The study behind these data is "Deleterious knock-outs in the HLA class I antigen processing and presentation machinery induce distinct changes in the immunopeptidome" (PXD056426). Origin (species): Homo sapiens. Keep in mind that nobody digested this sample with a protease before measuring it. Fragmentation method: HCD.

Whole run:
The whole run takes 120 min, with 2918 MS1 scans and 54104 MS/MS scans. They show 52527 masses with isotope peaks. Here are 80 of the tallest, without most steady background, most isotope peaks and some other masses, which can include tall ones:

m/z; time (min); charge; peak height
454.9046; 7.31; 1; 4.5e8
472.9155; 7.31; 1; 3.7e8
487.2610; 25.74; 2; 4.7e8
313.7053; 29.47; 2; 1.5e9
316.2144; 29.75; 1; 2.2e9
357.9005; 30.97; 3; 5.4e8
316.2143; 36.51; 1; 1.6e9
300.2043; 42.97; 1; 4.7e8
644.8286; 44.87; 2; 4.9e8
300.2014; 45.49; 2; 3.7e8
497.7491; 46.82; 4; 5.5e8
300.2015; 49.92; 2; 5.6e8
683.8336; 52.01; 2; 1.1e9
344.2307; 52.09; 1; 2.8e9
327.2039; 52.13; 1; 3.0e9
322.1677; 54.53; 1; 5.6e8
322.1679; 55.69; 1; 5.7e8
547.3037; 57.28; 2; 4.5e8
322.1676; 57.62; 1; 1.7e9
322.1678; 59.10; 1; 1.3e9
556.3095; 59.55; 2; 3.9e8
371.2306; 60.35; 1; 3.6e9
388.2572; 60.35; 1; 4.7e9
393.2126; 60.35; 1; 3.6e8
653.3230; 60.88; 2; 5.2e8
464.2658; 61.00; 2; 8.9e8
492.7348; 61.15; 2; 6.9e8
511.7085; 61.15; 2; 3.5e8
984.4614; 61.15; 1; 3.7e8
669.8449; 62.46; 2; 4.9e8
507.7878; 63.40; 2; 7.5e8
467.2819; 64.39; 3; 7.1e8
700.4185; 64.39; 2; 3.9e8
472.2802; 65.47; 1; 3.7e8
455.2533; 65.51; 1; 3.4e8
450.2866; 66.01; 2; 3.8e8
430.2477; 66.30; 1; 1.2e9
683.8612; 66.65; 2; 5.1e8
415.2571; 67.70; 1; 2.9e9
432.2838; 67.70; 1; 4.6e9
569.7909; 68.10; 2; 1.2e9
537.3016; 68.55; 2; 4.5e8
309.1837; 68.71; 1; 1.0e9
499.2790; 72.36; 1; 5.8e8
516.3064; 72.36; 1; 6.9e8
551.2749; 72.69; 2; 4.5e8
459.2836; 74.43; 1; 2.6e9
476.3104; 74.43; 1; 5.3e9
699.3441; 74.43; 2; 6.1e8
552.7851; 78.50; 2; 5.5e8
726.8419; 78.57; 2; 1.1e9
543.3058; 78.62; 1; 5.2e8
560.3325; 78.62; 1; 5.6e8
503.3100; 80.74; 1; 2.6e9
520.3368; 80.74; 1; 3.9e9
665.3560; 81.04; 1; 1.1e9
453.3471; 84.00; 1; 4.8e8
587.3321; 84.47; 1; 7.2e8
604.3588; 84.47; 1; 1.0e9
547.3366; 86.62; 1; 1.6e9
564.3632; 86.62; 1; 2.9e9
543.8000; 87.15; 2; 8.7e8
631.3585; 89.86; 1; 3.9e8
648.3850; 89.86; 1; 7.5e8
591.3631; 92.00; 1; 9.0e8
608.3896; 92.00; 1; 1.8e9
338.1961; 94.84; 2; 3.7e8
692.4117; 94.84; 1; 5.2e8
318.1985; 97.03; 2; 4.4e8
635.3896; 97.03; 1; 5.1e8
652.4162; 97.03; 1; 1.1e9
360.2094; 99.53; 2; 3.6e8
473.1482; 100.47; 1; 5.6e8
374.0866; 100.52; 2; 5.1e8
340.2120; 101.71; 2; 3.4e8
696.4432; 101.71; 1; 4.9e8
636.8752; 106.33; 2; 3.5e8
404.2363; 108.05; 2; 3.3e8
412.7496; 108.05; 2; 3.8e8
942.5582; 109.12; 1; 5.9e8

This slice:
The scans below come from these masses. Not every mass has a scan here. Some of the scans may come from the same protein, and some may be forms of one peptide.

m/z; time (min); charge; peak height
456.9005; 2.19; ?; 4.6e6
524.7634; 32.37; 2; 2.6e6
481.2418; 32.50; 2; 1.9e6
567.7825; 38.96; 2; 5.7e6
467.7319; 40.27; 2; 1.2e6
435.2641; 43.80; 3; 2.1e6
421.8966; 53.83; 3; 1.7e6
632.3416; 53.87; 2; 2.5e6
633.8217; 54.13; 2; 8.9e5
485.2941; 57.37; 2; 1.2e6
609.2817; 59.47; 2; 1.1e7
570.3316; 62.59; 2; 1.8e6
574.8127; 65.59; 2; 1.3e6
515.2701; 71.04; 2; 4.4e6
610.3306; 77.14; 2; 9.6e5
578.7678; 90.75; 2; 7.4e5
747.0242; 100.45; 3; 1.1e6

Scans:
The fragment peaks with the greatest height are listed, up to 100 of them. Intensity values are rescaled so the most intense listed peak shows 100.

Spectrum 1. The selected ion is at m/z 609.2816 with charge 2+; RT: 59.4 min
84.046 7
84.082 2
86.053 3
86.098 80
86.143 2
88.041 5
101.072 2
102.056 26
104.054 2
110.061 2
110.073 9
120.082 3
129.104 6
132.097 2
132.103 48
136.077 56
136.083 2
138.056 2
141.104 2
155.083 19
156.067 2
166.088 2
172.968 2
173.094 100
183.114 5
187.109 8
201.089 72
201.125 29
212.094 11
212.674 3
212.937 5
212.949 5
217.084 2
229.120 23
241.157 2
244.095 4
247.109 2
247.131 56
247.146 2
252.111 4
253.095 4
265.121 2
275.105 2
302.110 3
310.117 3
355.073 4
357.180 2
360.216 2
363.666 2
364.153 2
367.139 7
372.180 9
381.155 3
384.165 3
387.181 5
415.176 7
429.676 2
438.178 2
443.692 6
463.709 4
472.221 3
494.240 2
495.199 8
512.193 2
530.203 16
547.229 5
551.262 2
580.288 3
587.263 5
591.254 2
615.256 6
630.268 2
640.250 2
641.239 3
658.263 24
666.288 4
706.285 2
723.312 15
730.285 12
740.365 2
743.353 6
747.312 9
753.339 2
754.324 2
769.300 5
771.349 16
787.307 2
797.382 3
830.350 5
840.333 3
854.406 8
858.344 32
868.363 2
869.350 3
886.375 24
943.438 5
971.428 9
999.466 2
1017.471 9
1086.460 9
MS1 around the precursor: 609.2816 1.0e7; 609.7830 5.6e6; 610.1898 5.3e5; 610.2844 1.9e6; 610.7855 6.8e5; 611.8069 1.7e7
Matched peaks: {"a2": 173.094, "imm. L/I": 86.098, "b2": 201.089, "y2": 247.131, "imm. Y": 136.077, "y1": 132.103, "b8": 858.344, "imm. E": 102.056, "y2-18": 229.120, "b7": 730.285, "b10": 1086.460, "y9": 1017.471, "b9": 971.428, "imm. H": 110.073, "y8": 854.406, "internal YGGH": 415.176, "internal GGHD": 367.139, "imm. E-18": 84.046, "b6": 615.256, "a9": 943.438, "a8": 830.350, "a6": 587.263, "imm. D": 88.041, "internal DQ": 244.095, "internal HD": 253.095, "internal GGH": 252.111, "y7": 797.382, "b8-18": 840.333, "internal GHD": 310.117, "internal HDQ": 381.155, "imm. Q": 101.072, "internal GHDQ": 438.178, "y9-18": 999.466, "b8^2": 429.676, "y6": 740.365, "y3": 360.216, "internal HDQI": 494.240, "internal DQI": 357.180, "b3": 364.153}
Candidates:
1. AEYGGHDQIDL	0.99
Protein: Cleavage and polyadenylation specificity factor subunit 6 (CPSF6, Q16630)

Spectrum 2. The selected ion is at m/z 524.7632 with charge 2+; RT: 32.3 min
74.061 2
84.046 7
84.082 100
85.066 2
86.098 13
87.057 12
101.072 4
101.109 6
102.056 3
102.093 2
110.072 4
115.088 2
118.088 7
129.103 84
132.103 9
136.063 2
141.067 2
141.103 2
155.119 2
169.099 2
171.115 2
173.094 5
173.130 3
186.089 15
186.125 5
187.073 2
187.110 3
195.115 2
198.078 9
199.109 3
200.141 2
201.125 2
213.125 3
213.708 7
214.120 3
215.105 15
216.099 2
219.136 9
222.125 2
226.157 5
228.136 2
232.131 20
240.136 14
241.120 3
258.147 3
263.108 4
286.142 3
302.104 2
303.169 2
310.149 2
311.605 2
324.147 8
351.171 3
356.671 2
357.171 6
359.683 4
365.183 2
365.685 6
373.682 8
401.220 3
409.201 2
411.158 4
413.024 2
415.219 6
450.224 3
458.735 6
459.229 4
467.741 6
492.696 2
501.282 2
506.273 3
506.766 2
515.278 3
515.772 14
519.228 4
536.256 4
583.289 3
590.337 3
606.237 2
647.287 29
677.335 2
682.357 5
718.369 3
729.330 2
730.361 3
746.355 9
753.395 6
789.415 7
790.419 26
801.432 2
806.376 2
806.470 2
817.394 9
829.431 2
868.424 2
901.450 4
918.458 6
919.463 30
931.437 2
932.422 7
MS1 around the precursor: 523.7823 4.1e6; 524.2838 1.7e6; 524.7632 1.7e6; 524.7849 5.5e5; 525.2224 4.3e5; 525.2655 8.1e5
Matched peaks: {"imm. K-17": 84.082, "b6": 647.287, "y2": 232.131, "y2-17": 215.105, "imm. N": 87.057, "b7": 746.355, "b8": 817.394, "b6^2": 324.147, "b7^2": 373.682, "imm. Q-17": 84.046, "y1": 118.088, "a1": 101.109, "b8-64": 753.395, "b7-64": 682.357, "imm. Q": 101.072, "b5": 519.228, "b6-64": 583.289, "y2-18": 214.120, "y3-17": 286.142, "a7": 718.369, "b8^2": 409.201, "b7-17": 729.330, "y3": 303.169, "b9": 931.437}
Candidates:
1. KM[Oxidation]AGDQVANV	0.99
Protein: Serine/threonine-protein phosphatase 2A 65 kDa regulatory subunit A beta isoform (PPP2R1B, P30154)

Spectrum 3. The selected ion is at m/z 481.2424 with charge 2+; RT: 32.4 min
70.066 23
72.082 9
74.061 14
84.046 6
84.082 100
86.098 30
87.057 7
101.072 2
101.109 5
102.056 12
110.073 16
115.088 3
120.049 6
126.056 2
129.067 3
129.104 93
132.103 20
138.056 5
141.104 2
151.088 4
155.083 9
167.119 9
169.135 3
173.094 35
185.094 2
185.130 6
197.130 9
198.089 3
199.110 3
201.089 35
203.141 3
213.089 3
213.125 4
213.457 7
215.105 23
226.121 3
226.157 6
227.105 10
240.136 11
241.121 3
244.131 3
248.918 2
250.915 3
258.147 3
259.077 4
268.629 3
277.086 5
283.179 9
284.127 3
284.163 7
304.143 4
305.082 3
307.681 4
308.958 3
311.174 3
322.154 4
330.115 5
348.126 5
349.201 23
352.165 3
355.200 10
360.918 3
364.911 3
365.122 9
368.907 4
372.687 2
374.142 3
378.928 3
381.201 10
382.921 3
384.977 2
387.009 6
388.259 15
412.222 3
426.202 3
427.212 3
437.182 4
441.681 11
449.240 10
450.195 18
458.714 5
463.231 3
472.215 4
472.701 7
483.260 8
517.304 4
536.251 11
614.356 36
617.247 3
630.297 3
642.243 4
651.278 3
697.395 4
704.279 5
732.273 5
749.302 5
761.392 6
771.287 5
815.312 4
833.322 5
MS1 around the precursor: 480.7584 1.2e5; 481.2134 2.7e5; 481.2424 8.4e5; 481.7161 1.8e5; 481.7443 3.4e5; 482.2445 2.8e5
Matched peaks: {"imm. K-17": 84.082, "y6": 614.356, "b2": 201.089, "a2": 173.094, "imm. L/I": 86.098, "imm. P": 70.066, "y7-64^2": 349.201, "y1": 132.103, "y4": 388.259, "imm. E": 102.056, "prec-64^2": 449.240, "y7^2": 381.201, "internal PEK": 355.200, "internal PEKGA": 483.260, "y2-18": 185.130, "y7": 761.392, "imm. E-18": 84.046, "imm. K": 101.109, "b3": 348.126, "b3-18": 330.115, "y5": 517.304, "y7-64": 697.395, "y6^2": 307.681, "internal PEKG": 412.222, "b3-64": 284.127, "y2": 203.141, "internal EM[Oxidation]P": 374.142, "y7-17^2": 372.687}
Candidates:
1. AEM[Oxidation]PEKGAL	0.99
Protein: Zinc finger protein 286A (ZNF286A, Q9HBT8)

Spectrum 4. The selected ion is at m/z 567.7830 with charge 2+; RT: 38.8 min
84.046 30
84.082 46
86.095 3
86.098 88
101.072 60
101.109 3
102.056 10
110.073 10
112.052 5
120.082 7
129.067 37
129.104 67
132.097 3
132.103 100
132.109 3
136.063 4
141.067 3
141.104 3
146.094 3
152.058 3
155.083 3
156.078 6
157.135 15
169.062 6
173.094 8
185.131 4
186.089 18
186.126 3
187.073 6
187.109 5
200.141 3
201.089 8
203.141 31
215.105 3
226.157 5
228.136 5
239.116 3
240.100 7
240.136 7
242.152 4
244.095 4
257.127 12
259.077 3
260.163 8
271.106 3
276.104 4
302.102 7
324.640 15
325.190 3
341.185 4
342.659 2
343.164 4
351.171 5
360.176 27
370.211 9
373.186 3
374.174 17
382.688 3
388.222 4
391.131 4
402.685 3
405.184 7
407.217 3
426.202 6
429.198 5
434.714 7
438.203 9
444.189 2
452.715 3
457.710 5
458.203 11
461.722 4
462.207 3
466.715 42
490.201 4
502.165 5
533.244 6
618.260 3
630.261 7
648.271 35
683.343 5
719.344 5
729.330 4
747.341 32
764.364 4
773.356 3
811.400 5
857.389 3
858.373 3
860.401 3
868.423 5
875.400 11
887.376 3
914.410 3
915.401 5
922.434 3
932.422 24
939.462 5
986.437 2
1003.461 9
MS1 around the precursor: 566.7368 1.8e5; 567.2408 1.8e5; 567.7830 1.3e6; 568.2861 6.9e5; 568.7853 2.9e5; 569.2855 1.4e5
Matched peaks: {"y1": 132.103, "imm. L/I": 86.098, "imm. Q": 101.072, "imm. K-17": 84.082, "b8^2": 466.715, "internal GA": 129.067, "b5": 648.271, "b6": 747.341, "y2": 203.141, "imm. E-18": 84.046, "b8": 932.422, "internal QG": 186.089, "b6^2": 374.174, "b5^2": 324.640, "internal QGA": 257.127, "b7": 875.400, "b8-17^2": 458.203, "imm. E": 102.056, "b9": 1003.461, "y4-18": 370.211, "b7^2": 438.203, "y3": 260.163, "b2-18": 240.136, "b5-18": 630.261, "b3": 405.184, "b4": 533.244, "b8-17": 915.401, "b6-64": 683.343, "internal DV-28": 187.109, "a6": 719.344, "b9-64": 939.462, "b8-18^2": 457.710, "b7-64": 811.400, "b8-64": 868.423, "b7-18^2": 429.198, "internal VQ": 228.136, "b6-18": 729.330, "y4": 388.222, "internal M[Oxidation]Q": 276.104, "internal M[Oxidation]QDV": 490.201, "b3-64": 341.185, "internal M[Oxidation]QD": 391.131, "internal QDV": 343.164, "y2-18": 185.131, "internal QD": 244.095, "y3-18": 242.152, "b7-17": 858.373, "b8-18": 914.410, "a1": 101.109, "b7-18": 857.389, "internal DV": 215.105, "internal VQ-28": 200.141, "b9-17": 986.437}
Candidates:
1. KEM[Oxidation]QDVQGAL	0.99
Protein: UDP-N-acetylglucosamine--peptide N-acetylglucosaminyltransferase 110 kDa subunit (OGT, O15294)

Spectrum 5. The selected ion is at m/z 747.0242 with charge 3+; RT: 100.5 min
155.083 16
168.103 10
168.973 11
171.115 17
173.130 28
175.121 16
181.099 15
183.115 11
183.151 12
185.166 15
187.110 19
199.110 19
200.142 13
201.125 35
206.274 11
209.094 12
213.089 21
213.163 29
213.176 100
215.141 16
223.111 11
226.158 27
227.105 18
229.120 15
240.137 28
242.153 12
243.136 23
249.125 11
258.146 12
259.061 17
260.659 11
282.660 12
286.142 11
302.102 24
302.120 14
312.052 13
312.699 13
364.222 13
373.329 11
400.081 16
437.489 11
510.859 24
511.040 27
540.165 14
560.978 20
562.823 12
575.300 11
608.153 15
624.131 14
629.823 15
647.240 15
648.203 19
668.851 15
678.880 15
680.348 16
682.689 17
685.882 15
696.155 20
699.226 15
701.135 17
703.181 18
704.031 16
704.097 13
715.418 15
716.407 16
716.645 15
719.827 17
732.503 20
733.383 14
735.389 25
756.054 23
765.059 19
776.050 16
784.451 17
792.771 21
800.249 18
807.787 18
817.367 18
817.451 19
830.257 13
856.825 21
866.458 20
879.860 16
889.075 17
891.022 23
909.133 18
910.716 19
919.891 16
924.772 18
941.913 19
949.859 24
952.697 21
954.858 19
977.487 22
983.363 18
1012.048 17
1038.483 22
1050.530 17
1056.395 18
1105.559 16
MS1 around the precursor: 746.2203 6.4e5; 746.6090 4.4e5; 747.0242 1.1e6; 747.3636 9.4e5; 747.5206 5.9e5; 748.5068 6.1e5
Matched peaks: no assignments
Candidates: no reliable match

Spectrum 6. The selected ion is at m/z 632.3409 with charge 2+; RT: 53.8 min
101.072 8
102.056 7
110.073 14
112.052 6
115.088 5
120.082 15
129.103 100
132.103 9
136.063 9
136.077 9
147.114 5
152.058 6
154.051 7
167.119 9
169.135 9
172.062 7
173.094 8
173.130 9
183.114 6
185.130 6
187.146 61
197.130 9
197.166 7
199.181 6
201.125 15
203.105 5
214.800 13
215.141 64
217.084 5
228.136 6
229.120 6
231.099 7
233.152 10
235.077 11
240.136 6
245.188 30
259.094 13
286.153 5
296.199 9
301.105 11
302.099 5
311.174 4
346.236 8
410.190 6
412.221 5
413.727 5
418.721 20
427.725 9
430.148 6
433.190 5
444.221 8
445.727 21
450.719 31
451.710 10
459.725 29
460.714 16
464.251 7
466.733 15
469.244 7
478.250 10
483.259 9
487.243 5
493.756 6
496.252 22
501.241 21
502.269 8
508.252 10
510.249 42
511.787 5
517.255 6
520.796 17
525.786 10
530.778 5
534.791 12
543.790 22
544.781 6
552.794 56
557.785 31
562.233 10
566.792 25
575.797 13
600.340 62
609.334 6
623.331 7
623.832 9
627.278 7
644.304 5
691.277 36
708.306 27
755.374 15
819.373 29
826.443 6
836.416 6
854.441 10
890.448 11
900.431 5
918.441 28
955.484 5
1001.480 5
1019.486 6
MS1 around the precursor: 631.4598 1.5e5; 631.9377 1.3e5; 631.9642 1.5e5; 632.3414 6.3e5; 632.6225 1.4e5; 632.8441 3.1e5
Matched peaks: {"prec-64^2": 600.340, "b8^2": 510.249, "b5": 691.277, "b9-18^2": 557.785, "b7-18^2": 450.719, "y2": 245.188, "b7^2": 459.725, "b6": 819.373, "b7": 918.441, "b9^2": 566.792, "b8-18^2": 501.241, "b6-64": 755.374, "a7": 890.448, "b7-64": 854.441, "b4": 562.233, "y1": 132.103, "prec-17^2": 623.832, "y3": 346.236, "b5-64": 627.278, "imm. E": 102.056, "prec-18^2": 623.331, "b8": 1019.486, "b6^2": 410.190, "b8-64": 955.484, "b2": 286.153, "b3": 433.190, "b7-18": 900.431, "b8-18": 1001.480}
Candidates:
1. REM[Oxidation]EEKVTLL	0.99
Protein: Serine/threonine-protein kinase Nek9 (NEK9, Q8TD19)

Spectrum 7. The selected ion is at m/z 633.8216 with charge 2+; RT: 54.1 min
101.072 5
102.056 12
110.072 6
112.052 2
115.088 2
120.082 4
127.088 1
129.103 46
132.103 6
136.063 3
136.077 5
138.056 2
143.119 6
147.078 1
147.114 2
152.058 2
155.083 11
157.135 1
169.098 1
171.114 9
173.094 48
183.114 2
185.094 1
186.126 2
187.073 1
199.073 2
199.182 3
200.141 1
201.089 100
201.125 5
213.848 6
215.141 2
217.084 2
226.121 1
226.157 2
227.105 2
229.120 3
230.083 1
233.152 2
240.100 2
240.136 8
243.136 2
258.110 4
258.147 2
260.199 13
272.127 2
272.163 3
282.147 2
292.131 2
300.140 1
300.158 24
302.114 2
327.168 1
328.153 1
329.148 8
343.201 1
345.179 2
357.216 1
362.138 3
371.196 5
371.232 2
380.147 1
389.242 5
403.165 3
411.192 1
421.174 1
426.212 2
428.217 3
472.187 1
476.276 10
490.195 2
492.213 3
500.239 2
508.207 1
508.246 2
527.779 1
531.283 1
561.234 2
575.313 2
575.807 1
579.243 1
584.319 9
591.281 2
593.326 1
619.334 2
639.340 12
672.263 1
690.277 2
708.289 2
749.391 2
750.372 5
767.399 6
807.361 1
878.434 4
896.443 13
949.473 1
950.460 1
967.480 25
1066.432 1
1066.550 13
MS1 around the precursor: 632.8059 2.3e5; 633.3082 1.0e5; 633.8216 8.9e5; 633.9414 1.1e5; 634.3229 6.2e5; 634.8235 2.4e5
Matched peaks: {"b2": 201.089, "a2": 173.094, "y8": 967.480, "b3": 300.158, "y9": 1066.550, "y2": 260.199, "y7": 896.443, "imm. E": 102.056, "y5": 639.340, "y4": 476.276, "internal VA": 171.114, "internal EK-18": 240.136, "internal AEQ": 329.148, "internal VA-28": 143.119, "y6": 767.399, "y1": 132.103, "imm. Y": 136.077, "y3": 389.242, "y6-17": 750.372, "internal EV-28": 201.125, "imm. Q": 101.072, "b4": 371.196, "y7-18": 878.434, "internal EQ": 258.110, "a3": 272.163, "internal EV": 229.120, "internal YSE-18": 362.138, "internal AEQY": 492.213, "internal VAEQ": 428.217, "internal EQY-18": 403.165, "internal SEK": 345.179, "b3-18": 282.147, "internal EQ-18": 240.100, "internal SE": 217.084, "b5": 500.239, "internal SE-18": 199.073, "internal QY": 292.131, "internal EK": 258.147, "y6-18": 749.391, "y3-18": 371.232, "internal YSEK": 508.246, "internal EQY": 421.174, "a4": 343.201, "y8-17": 950.460, "internal SEK-18": 327.168, "internal EQYS": 508.207, "y8-18": 949.473, "internal YSE": 380.147}
Candidates:
1. AEVAEQYSEKL	0.99
Protein: UDP-N-acetylglucosamine--peptide N-acetylglucosaminyltransferase 110 kDa subunit (OGT, O15294)

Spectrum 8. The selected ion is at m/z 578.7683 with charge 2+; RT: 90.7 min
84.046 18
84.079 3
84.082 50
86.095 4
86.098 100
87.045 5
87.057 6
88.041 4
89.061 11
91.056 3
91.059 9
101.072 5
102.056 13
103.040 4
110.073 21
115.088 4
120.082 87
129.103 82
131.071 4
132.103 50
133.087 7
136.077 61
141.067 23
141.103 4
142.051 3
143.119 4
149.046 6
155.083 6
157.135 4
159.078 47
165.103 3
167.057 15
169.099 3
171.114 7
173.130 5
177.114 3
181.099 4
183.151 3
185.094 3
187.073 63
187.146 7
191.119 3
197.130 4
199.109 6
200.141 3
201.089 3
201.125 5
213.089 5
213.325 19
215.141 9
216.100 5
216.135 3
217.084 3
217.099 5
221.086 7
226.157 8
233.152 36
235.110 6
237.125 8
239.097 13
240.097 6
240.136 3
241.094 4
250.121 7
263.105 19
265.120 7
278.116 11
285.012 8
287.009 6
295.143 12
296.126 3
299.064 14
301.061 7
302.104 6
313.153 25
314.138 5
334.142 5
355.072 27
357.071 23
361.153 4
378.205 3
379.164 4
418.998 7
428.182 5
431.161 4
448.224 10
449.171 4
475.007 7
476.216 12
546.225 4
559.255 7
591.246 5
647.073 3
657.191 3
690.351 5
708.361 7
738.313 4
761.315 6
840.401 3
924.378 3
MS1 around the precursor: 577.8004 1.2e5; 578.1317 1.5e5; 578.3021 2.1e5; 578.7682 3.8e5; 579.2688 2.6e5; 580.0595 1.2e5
Matched peaks: {"imm. L/I": 86.098, "imm. F": 120.082, "b2": 187.073, "imm. Y": 136.077, "y1": 132.103, "a2": 159.078, "y2": 233.152, "internal PTN": 313.153, "internal FD": 263.105, "imm. E-18": 84.046, "imm. E": 102.056, "internal PTN-18": 295.143, "internal PTNY": 476.216, "internal NY": 278.116, "y2-18": 215.141, "internal YT-28": 237.125, "y6": 708.361, "internal PT-28": 171.114, "internal NY-28": 250.121, "internal YT": 265.120, "b7": 761.315, "imm. N": 87.057, "internal FD-28": 235.110, "internal PT": 199.109, "y6-18": 690.351, "internal TN": 216.100, "internal DP": 213.089, "internal DPT": 314.138, "b3": 334.142, "internal DPTN": 428.182, "internal TNY": 379.164, "internal PT-18": 181.099, "internal TNY-18": 361.153, "b4-18": 431.161, "b4": 449.171, "b5": 546.225, "imm. D": 88.041, "internal DP-28": 185.094, "y3-18": 378.205, "internal DPT-18": 296.126, "b8": 924.378}
Candidates:
1. GEFDPTNYTL	0.99
Protein: DNA polymerase delta subunit 2 (POLD2, P49005)

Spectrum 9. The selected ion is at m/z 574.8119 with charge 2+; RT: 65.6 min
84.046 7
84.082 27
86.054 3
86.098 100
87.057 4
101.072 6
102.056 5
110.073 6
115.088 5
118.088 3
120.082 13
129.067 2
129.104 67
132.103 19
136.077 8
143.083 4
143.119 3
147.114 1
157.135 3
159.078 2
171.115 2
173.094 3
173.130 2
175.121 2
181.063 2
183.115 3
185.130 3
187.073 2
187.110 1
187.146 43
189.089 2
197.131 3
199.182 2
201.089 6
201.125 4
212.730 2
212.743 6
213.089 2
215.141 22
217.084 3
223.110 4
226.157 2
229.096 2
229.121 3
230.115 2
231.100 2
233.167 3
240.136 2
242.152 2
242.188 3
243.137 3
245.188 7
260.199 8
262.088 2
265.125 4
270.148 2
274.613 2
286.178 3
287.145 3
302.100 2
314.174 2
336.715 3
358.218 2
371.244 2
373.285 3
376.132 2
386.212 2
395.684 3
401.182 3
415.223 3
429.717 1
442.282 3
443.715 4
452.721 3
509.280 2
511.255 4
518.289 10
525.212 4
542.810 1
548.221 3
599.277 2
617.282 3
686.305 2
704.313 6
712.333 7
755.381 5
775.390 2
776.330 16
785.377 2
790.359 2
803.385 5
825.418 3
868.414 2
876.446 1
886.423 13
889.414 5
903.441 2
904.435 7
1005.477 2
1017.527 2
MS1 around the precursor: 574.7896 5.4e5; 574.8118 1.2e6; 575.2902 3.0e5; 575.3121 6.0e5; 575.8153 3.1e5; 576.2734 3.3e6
Matched peaks: {"imm. L/I": 86.098, "imm. K-17": 84.082, "y1": 132.103, "b8-18": 886.423, "y2": 245.188, "b8": 904.435, "imm. E-18": 84.046, "b6": 704.313, "b7": 803.385, "imm. E": 102.056, "b8-18^2": 443.715, "b8^2": 452.721, "b5": 617.282, "b6-18": 686.305, "b7-18": 785.377, "b5-18": 599.277, "b9": 1017.527, "b2-18": 240.136, "a7": 775.390, "a8": 876.446}
Candidates:
1. KEEETSVTIL	0.99
Protein: Sperm surface protein Sp17 (SPA17, Q15506)

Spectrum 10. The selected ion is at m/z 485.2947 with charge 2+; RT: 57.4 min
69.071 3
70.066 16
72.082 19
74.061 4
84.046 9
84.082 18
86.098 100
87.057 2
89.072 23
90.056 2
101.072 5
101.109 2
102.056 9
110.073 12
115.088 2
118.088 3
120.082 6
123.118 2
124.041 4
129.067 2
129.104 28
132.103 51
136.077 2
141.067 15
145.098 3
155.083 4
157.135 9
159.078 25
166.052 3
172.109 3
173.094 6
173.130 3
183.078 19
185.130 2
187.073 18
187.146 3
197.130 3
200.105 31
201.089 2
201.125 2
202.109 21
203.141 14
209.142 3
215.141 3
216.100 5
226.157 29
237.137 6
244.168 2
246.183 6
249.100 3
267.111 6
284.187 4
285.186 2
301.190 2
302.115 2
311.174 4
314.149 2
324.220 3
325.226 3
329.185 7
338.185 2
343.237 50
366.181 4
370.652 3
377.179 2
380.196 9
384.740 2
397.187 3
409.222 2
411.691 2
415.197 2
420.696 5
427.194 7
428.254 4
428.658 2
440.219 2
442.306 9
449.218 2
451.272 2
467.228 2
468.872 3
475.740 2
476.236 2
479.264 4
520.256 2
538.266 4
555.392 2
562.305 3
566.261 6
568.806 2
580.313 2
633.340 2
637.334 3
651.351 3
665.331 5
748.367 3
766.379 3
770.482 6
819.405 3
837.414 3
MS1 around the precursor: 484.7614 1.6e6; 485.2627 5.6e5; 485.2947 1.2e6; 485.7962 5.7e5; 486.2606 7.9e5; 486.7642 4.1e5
Matched peaks: {"imm. L/I": 86.098, "y3": 343.237, "b2": 200.105, "b2-17": 183.078, "imm. V": 72.082, "imm. K-17": 84.082, "imm. P": 70.066, "y4": 442.306, "imm. Q-17": 84.046, "internal NTI": 329.185, "y2": 246.183, "y7": 770.482, "imm. Q": 101.072, "imm. T": 74.061, "internal NTIV": 428.254, "internal NTI-18": 311.174, "y3-18": 325.226, "a2": 172.109, "y1": 118.088, "b4-18": 397.187, "imm. K": 101.109, "b4": 415.197, "imm. N": 87.057, "y5": 555.392, "b3": 314.149}
Candidates:
1. AQNTIVPKV	0.99
Protein: Serine/threonine-protein phosphatase 2A 65 kDa regulatory subunit A beta isoform (PPP2R1B, P30154)

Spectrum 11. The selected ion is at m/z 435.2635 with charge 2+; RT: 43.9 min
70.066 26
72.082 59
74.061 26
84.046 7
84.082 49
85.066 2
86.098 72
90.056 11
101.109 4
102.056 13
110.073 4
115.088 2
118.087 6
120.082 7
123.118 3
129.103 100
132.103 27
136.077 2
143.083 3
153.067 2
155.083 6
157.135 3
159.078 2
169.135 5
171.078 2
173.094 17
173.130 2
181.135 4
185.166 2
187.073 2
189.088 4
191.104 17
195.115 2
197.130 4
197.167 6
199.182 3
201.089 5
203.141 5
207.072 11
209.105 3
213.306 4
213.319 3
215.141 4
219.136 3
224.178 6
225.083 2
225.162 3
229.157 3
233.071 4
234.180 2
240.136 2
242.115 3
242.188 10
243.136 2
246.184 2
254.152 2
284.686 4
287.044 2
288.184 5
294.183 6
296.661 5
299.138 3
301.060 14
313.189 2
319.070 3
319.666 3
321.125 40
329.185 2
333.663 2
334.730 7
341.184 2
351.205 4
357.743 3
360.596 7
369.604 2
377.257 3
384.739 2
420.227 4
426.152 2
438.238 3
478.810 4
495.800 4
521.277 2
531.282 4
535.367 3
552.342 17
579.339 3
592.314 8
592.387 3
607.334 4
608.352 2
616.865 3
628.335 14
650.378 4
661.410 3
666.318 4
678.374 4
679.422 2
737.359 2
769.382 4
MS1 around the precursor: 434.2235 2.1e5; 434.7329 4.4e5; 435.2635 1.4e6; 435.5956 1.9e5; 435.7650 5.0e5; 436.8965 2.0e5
Matched peaks: {"imm. L/I": 86.098, "imm. V": 72.082, "imm. K-17": 84.082, "imm. T": 74.061, "imm. P": 70.066, "y2-18": 173.094, "y2": 191.104, "y7": 628.335, "y1": 90.056, "b2": 242.188, "b2-18": 224.178, "internal PPV": 294.183, "b6-17^2": 288.184, "internal PPVG": 351.205, "y6": 531.282, "a1": 101.109, "internal PPVGS": 438.238, "b5": 535.367, "b2-17": 225.162, "b7-18": 661.410, "b6": 592.387, "internal PVG": 254.152, "b7": 679.422, "internal PVGS": 341.184}
Candidates:
1. KLPPVGSTA	0.99
Protein: Puratrophin-1 (PLEKHG4, Q58EX7)

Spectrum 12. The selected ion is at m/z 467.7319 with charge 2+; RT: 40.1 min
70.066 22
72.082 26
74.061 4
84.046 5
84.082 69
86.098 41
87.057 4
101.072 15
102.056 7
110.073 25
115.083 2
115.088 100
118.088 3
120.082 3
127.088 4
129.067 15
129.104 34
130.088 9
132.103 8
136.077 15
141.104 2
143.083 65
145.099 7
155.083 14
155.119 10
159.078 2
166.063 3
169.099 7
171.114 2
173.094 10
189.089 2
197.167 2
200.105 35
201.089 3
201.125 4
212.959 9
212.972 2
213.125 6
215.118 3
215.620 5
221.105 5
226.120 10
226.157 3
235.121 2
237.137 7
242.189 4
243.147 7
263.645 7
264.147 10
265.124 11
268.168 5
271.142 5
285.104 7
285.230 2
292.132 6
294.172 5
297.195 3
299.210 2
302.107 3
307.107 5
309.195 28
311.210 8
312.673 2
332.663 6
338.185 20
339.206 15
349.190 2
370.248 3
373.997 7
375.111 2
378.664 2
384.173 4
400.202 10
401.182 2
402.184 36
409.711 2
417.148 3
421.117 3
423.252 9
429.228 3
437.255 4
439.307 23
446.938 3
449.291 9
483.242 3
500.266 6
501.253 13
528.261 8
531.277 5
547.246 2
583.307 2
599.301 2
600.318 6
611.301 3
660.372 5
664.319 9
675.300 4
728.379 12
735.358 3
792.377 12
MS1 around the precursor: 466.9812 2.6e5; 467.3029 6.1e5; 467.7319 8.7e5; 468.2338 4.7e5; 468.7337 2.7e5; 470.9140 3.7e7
Matched peaks: {"a2": 115.088, "b2": 143.083, "y3": 402.184, "b3": 200.105, "imm. V": 72.082, "imm. H": 110.073, "y3-64": 338.185, "imm. Y": 136.077, "y4": 501.253, "y7": 792.377, "y7-64": 728.379, "y2": 265.124, "internal YVH": 400.202, "y5": 664.319, "a4": 243.147, "internal GAY": 292.132, "y5^2": 332.663, "y5-64": 600.318, "b4": 271.142, "y4-64": 437.255, "y2-64": 201.125, "y3-18": 384.173, "y1": 118.088, "y4-18": 483.242, "y6": 735.358, "internal YVHM[Oxidation]": 547.246}
Candidates:
1. AAGAYVHM[Oxidation]V	0.99
Protein: Bax inhibitor 1 (TMBIM6, P55061)

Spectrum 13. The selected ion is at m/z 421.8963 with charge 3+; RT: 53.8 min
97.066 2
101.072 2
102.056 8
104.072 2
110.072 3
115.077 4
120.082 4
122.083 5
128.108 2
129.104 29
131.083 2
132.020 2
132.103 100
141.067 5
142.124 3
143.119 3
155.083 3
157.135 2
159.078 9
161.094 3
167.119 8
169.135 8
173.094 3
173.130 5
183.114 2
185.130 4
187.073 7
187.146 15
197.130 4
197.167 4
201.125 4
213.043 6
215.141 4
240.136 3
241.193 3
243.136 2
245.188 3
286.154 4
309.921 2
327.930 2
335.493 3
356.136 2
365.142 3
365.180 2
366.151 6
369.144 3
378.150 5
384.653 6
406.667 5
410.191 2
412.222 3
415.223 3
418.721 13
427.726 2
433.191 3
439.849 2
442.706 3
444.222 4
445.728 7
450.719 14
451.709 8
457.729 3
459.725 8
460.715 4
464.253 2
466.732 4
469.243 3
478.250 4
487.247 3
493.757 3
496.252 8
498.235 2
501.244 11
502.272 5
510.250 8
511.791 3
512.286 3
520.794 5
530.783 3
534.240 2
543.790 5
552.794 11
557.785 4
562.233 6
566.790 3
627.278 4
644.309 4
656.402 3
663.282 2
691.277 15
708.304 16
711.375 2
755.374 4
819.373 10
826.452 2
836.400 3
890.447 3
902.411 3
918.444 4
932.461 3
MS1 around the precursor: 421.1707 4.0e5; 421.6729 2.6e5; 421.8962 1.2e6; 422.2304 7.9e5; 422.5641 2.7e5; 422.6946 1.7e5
The same neutral mass as scan 6, at another charge and at about the same time. The peaks in common include that scan's b6, b6^2, b7, b7^2, b8^2, b9^2, y1 and y2.
Matched peaks: {"y1": 132.103, "b5": 691.277, "b7-18^2": 450.719, "b8-18^2": 501.244, "b6": 819.373, "b8^2": 510.250, "b7^2": 459.725, "imm. E": 102.056, "b4": 562.233, "b5-64": 627.278, "b2": 286.154, "b6-64": 755.374, "b7": 918.444, "b9-18^2": 557.785, "b9^2": 566.790, "y2": 245.188, "a7": 890.447, "b3": 433.191, "b6^2": 410.191, "a4": 534.240, "a5": 663.282, "b4-64": 498.235}
Candidates:
1. REM[Oxidation]EEKVTLL	0.99
Protein: Serine/threonine-protein kinase Nek9 (NEK9, Q8TD19)

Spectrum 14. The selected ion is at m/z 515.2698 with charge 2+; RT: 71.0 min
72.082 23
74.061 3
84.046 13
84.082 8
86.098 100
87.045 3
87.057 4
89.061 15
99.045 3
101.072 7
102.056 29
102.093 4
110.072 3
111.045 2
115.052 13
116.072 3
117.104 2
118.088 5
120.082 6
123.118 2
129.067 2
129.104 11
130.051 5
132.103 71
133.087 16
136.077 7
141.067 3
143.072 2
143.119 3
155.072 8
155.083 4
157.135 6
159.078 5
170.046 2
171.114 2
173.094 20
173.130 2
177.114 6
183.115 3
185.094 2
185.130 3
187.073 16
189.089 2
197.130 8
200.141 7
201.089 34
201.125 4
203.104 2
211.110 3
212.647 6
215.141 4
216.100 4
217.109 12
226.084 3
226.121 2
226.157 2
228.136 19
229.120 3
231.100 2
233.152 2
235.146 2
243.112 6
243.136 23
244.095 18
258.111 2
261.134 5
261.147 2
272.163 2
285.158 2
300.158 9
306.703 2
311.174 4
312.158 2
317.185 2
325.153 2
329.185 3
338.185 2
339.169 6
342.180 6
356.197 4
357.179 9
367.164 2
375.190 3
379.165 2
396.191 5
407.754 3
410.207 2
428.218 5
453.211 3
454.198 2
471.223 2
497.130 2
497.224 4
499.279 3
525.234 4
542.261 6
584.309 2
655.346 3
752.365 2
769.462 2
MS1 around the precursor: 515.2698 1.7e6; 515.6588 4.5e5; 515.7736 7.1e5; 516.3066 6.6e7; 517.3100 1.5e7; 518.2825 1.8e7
Matched peaks: {"imm. L/I": 86.098, "y1": 132.103, "b2": 201.089, "imm. E": 102.056, "y2-18": 243.136, "imm. V": 72.082, "a2": 173.094, "internal VQ": 228.136, "internal GGE": 244.095, "internal GE": 187.073, "imm. E-18": 84.046, "internal GG": 115.052, "y4-18": 357.179, "b3": 300.158, "internal VQ-28": 200.141, "imm. Q": 101.072, "internal VQN": 342.180, "b5": 542.261, "internal QN": 243.112, "internal GE-28": 159.078, "b4": 428.218, "imm. N": 87.057, "b5-17": 525.234, "internal EV-28": 201.125, "internal QNL": 356.197, "y4": 375.190, "b6": 655.346, "internal EV": 229.120, "internal EV-18": 211.110, "internal LG-28": 143.119, "internal GGE-18": 226.084, "internal NLG": 285.158, "b8-17": 752.365, "internal LG": 171.114, "y2": 261.147, "b4-18": 410.207, "internal EVQN": 471.223, "a3": 272.163, "y6-18": 584.309}
Candidates:
1. AEVQNLGGEL	0.99
Protein: Catenin alpha-1 (CTNNA1, P35221) (or a close relative)

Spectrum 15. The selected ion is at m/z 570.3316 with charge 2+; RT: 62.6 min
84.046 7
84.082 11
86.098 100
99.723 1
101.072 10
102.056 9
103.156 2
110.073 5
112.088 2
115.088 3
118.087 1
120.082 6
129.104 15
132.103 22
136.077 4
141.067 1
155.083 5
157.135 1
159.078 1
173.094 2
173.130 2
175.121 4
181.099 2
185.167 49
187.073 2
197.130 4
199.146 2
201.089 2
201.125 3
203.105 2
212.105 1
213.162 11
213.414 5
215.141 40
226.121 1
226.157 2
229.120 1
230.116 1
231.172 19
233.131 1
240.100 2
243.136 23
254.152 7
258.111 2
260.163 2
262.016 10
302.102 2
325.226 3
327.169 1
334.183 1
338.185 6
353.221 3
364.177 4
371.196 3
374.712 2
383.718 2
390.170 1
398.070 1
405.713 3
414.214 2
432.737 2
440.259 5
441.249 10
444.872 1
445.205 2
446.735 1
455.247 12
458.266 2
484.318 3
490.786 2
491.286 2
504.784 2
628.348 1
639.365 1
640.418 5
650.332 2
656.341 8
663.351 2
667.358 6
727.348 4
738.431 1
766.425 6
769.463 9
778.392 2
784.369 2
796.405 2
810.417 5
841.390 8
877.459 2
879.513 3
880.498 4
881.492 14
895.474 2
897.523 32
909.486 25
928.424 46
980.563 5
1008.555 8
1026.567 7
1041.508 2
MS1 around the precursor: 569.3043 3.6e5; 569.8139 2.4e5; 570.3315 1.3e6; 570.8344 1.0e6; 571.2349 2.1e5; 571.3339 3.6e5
Matched peaks: {"imm. L/I": 86.098, "a2": 215.141, "y8": 897.523, "b8": 909.486, "b2": 243.136, "y1": 132.103, "y2": 231.172, "a8": 881.492, "b8^2": 455.247, "y2-18": 213.162, "imm. Q": 101.072, "y7": 769.463, "imm. E": 102.056, "b5": 656.341, "b9": 1008.555, "y9": 1026.567, "imm. E-18": 84.046, "internal PGV": 254.152, "b7": 810.417, "y8-18^2": 440.259, "a9": 980.563, "y6": 640.418, "internal PG": 155.083, "y8-17": 880.498, "b7^2": 405.713, "y5": 484.318, "b3": 371.196, "internal PGVV": 353.221, "y8-18": 879.513, "internal EQ": 258.111, "b9^2": 504.784, "internal QER": 414.214, "internal VV": 199.146, "internal EQ-18": 240.100, "imm. R-17": 112.088, "a5": 628.348, "b8-17^2": 446.735, "internal EQ-28": 230.116}
Candidates:
1. LEQERPGVVL	0.99
Protein: Puratrophin-1 (PLEKHG4, Q58EX7)

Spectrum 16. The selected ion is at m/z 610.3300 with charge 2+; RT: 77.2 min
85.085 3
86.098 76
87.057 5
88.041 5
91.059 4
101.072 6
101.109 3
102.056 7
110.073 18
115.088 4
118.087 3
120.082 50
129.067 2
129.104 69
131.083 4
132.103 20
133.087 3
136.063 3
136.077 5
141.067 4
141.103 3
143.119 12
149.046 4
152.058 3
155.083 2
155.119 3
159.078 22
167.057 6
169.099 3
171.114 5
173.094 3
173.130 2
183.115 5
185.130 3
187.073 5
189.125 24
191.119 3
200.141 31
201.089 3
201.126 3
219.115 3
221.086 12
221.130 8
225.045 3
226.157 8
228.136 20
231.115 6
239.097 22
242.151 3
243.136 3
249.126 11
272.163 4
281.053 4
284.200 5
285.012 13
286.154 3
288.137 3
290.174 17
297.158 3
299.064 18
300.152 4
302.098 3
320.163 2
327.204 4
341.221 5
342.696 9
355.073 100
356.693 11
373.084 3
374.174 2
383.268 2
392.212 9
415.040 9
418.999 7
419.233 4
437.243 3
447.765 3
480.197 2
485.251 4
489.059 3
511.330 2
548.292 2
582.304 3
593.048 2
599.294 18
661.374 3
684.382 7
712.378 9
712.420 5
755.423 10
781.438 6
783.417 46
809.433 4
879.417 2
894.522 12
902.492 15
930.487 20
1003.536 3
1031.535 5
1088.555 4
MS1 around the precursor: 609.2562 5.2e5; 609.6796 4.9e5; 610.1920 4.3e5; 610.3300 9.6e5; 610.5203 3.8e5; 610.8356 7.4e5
Matched peaks: {"imm. L/I": 86.098, "imm. F": 120.082, "b7": 783.417, "y2": 189.125, "y1": 132.103, "b8": 930.487, "b5": 599.294, "y3": 290.174, "a8": 902.492, "b6^2": 356.693, "a7": 755.423, "b6": 712.378, "b7^2": 392.212, "a6": 684.382, "imm. E": 102.056, "imm. Q": 101.072, "b9": 1031.535, "imm. N": 87.057, "y2-18": 171.114, "b5^2": 300.152, "b4": 485.251, "y4-18": 419.233, "y3-18": 272.163, "b10": 1088.555, "b2": 286.154, "y4": 437.243, "a9": 1003.536, "internal AFT": 320.163}
Candidates:
1. REAQNLAFTGL	0.99
Protein: ATR-interacting protein (ATRIP, Q8WXE1)

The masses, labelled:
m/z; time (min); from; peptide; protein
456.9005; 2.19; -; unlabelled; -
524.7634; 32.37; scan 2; KM[Oxidation]AGDQVANV; PPP2R1B
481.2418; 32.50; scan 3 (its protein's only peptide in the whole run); AEM[Oxidation]PEKGAL; ZNF286A (rests on one peptide)
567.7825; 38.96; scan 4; KEM[Oxidation]QDVQGAL; OGT
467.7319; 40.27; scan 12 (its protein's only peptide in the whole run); AAGAYVHM[Oxidation]V; TMBIM6 (rests on one peptide)
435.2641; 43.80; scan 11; KLPPVGSTA; PLEKHG4
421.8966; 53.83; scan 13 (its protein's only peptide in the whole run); REM[Oxidation]EEKVTLL; NEK9 (rests on one peptide)
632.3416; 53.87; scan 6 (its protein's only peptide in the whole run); REM[Oxidation]EEKVTLL; NEK9 (rests on one peptide)
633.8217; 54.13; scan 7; AEVAEQYSEKL; OGT
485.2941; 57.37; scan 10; AQNTIVPKV; PPP2R1B
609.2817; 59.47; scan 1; AEYGGHDQIDL; CPSF6
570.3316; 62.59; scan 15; LEQERPGVVL; PLEKHG4
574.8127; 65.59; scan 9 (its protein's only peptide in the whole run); KEEETSVTIL; SPA17 (rests on one peptide)
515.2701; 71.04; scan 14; AEVQNLGGEL; CTNNA1 (or a close relative)
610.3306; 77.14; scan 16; REAQNLAFTGL; ATRIP
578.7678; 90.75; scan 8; GEFDPTNYTL; POLD2
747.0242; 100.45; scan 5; unlabelled; -

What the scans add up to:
- Scans 2 and 10: 2 peptides of Serine/threonine-protein phosphatase 2A 65 kDa regulatory subunit A beta isoform (PPP2R1B, P30154). These scans cover residues 490-498 and 539-548 of its 601 residues.
- Scans 4 and 7: 2 peptides of UDP-N-acetylglucosamine--peptide N-acetylglucosaminyltransferase 110 kDa subunit (OGT, O15294). These scans cover residues 406-415 and 686-696 of its 1046 residues.
- Scans 11 and 15: 2 peptides of Puratrophin-1 (PLEKHG4, Q58EX7). These scans cover residues 579-588 and 648-656 of its 1191 residues.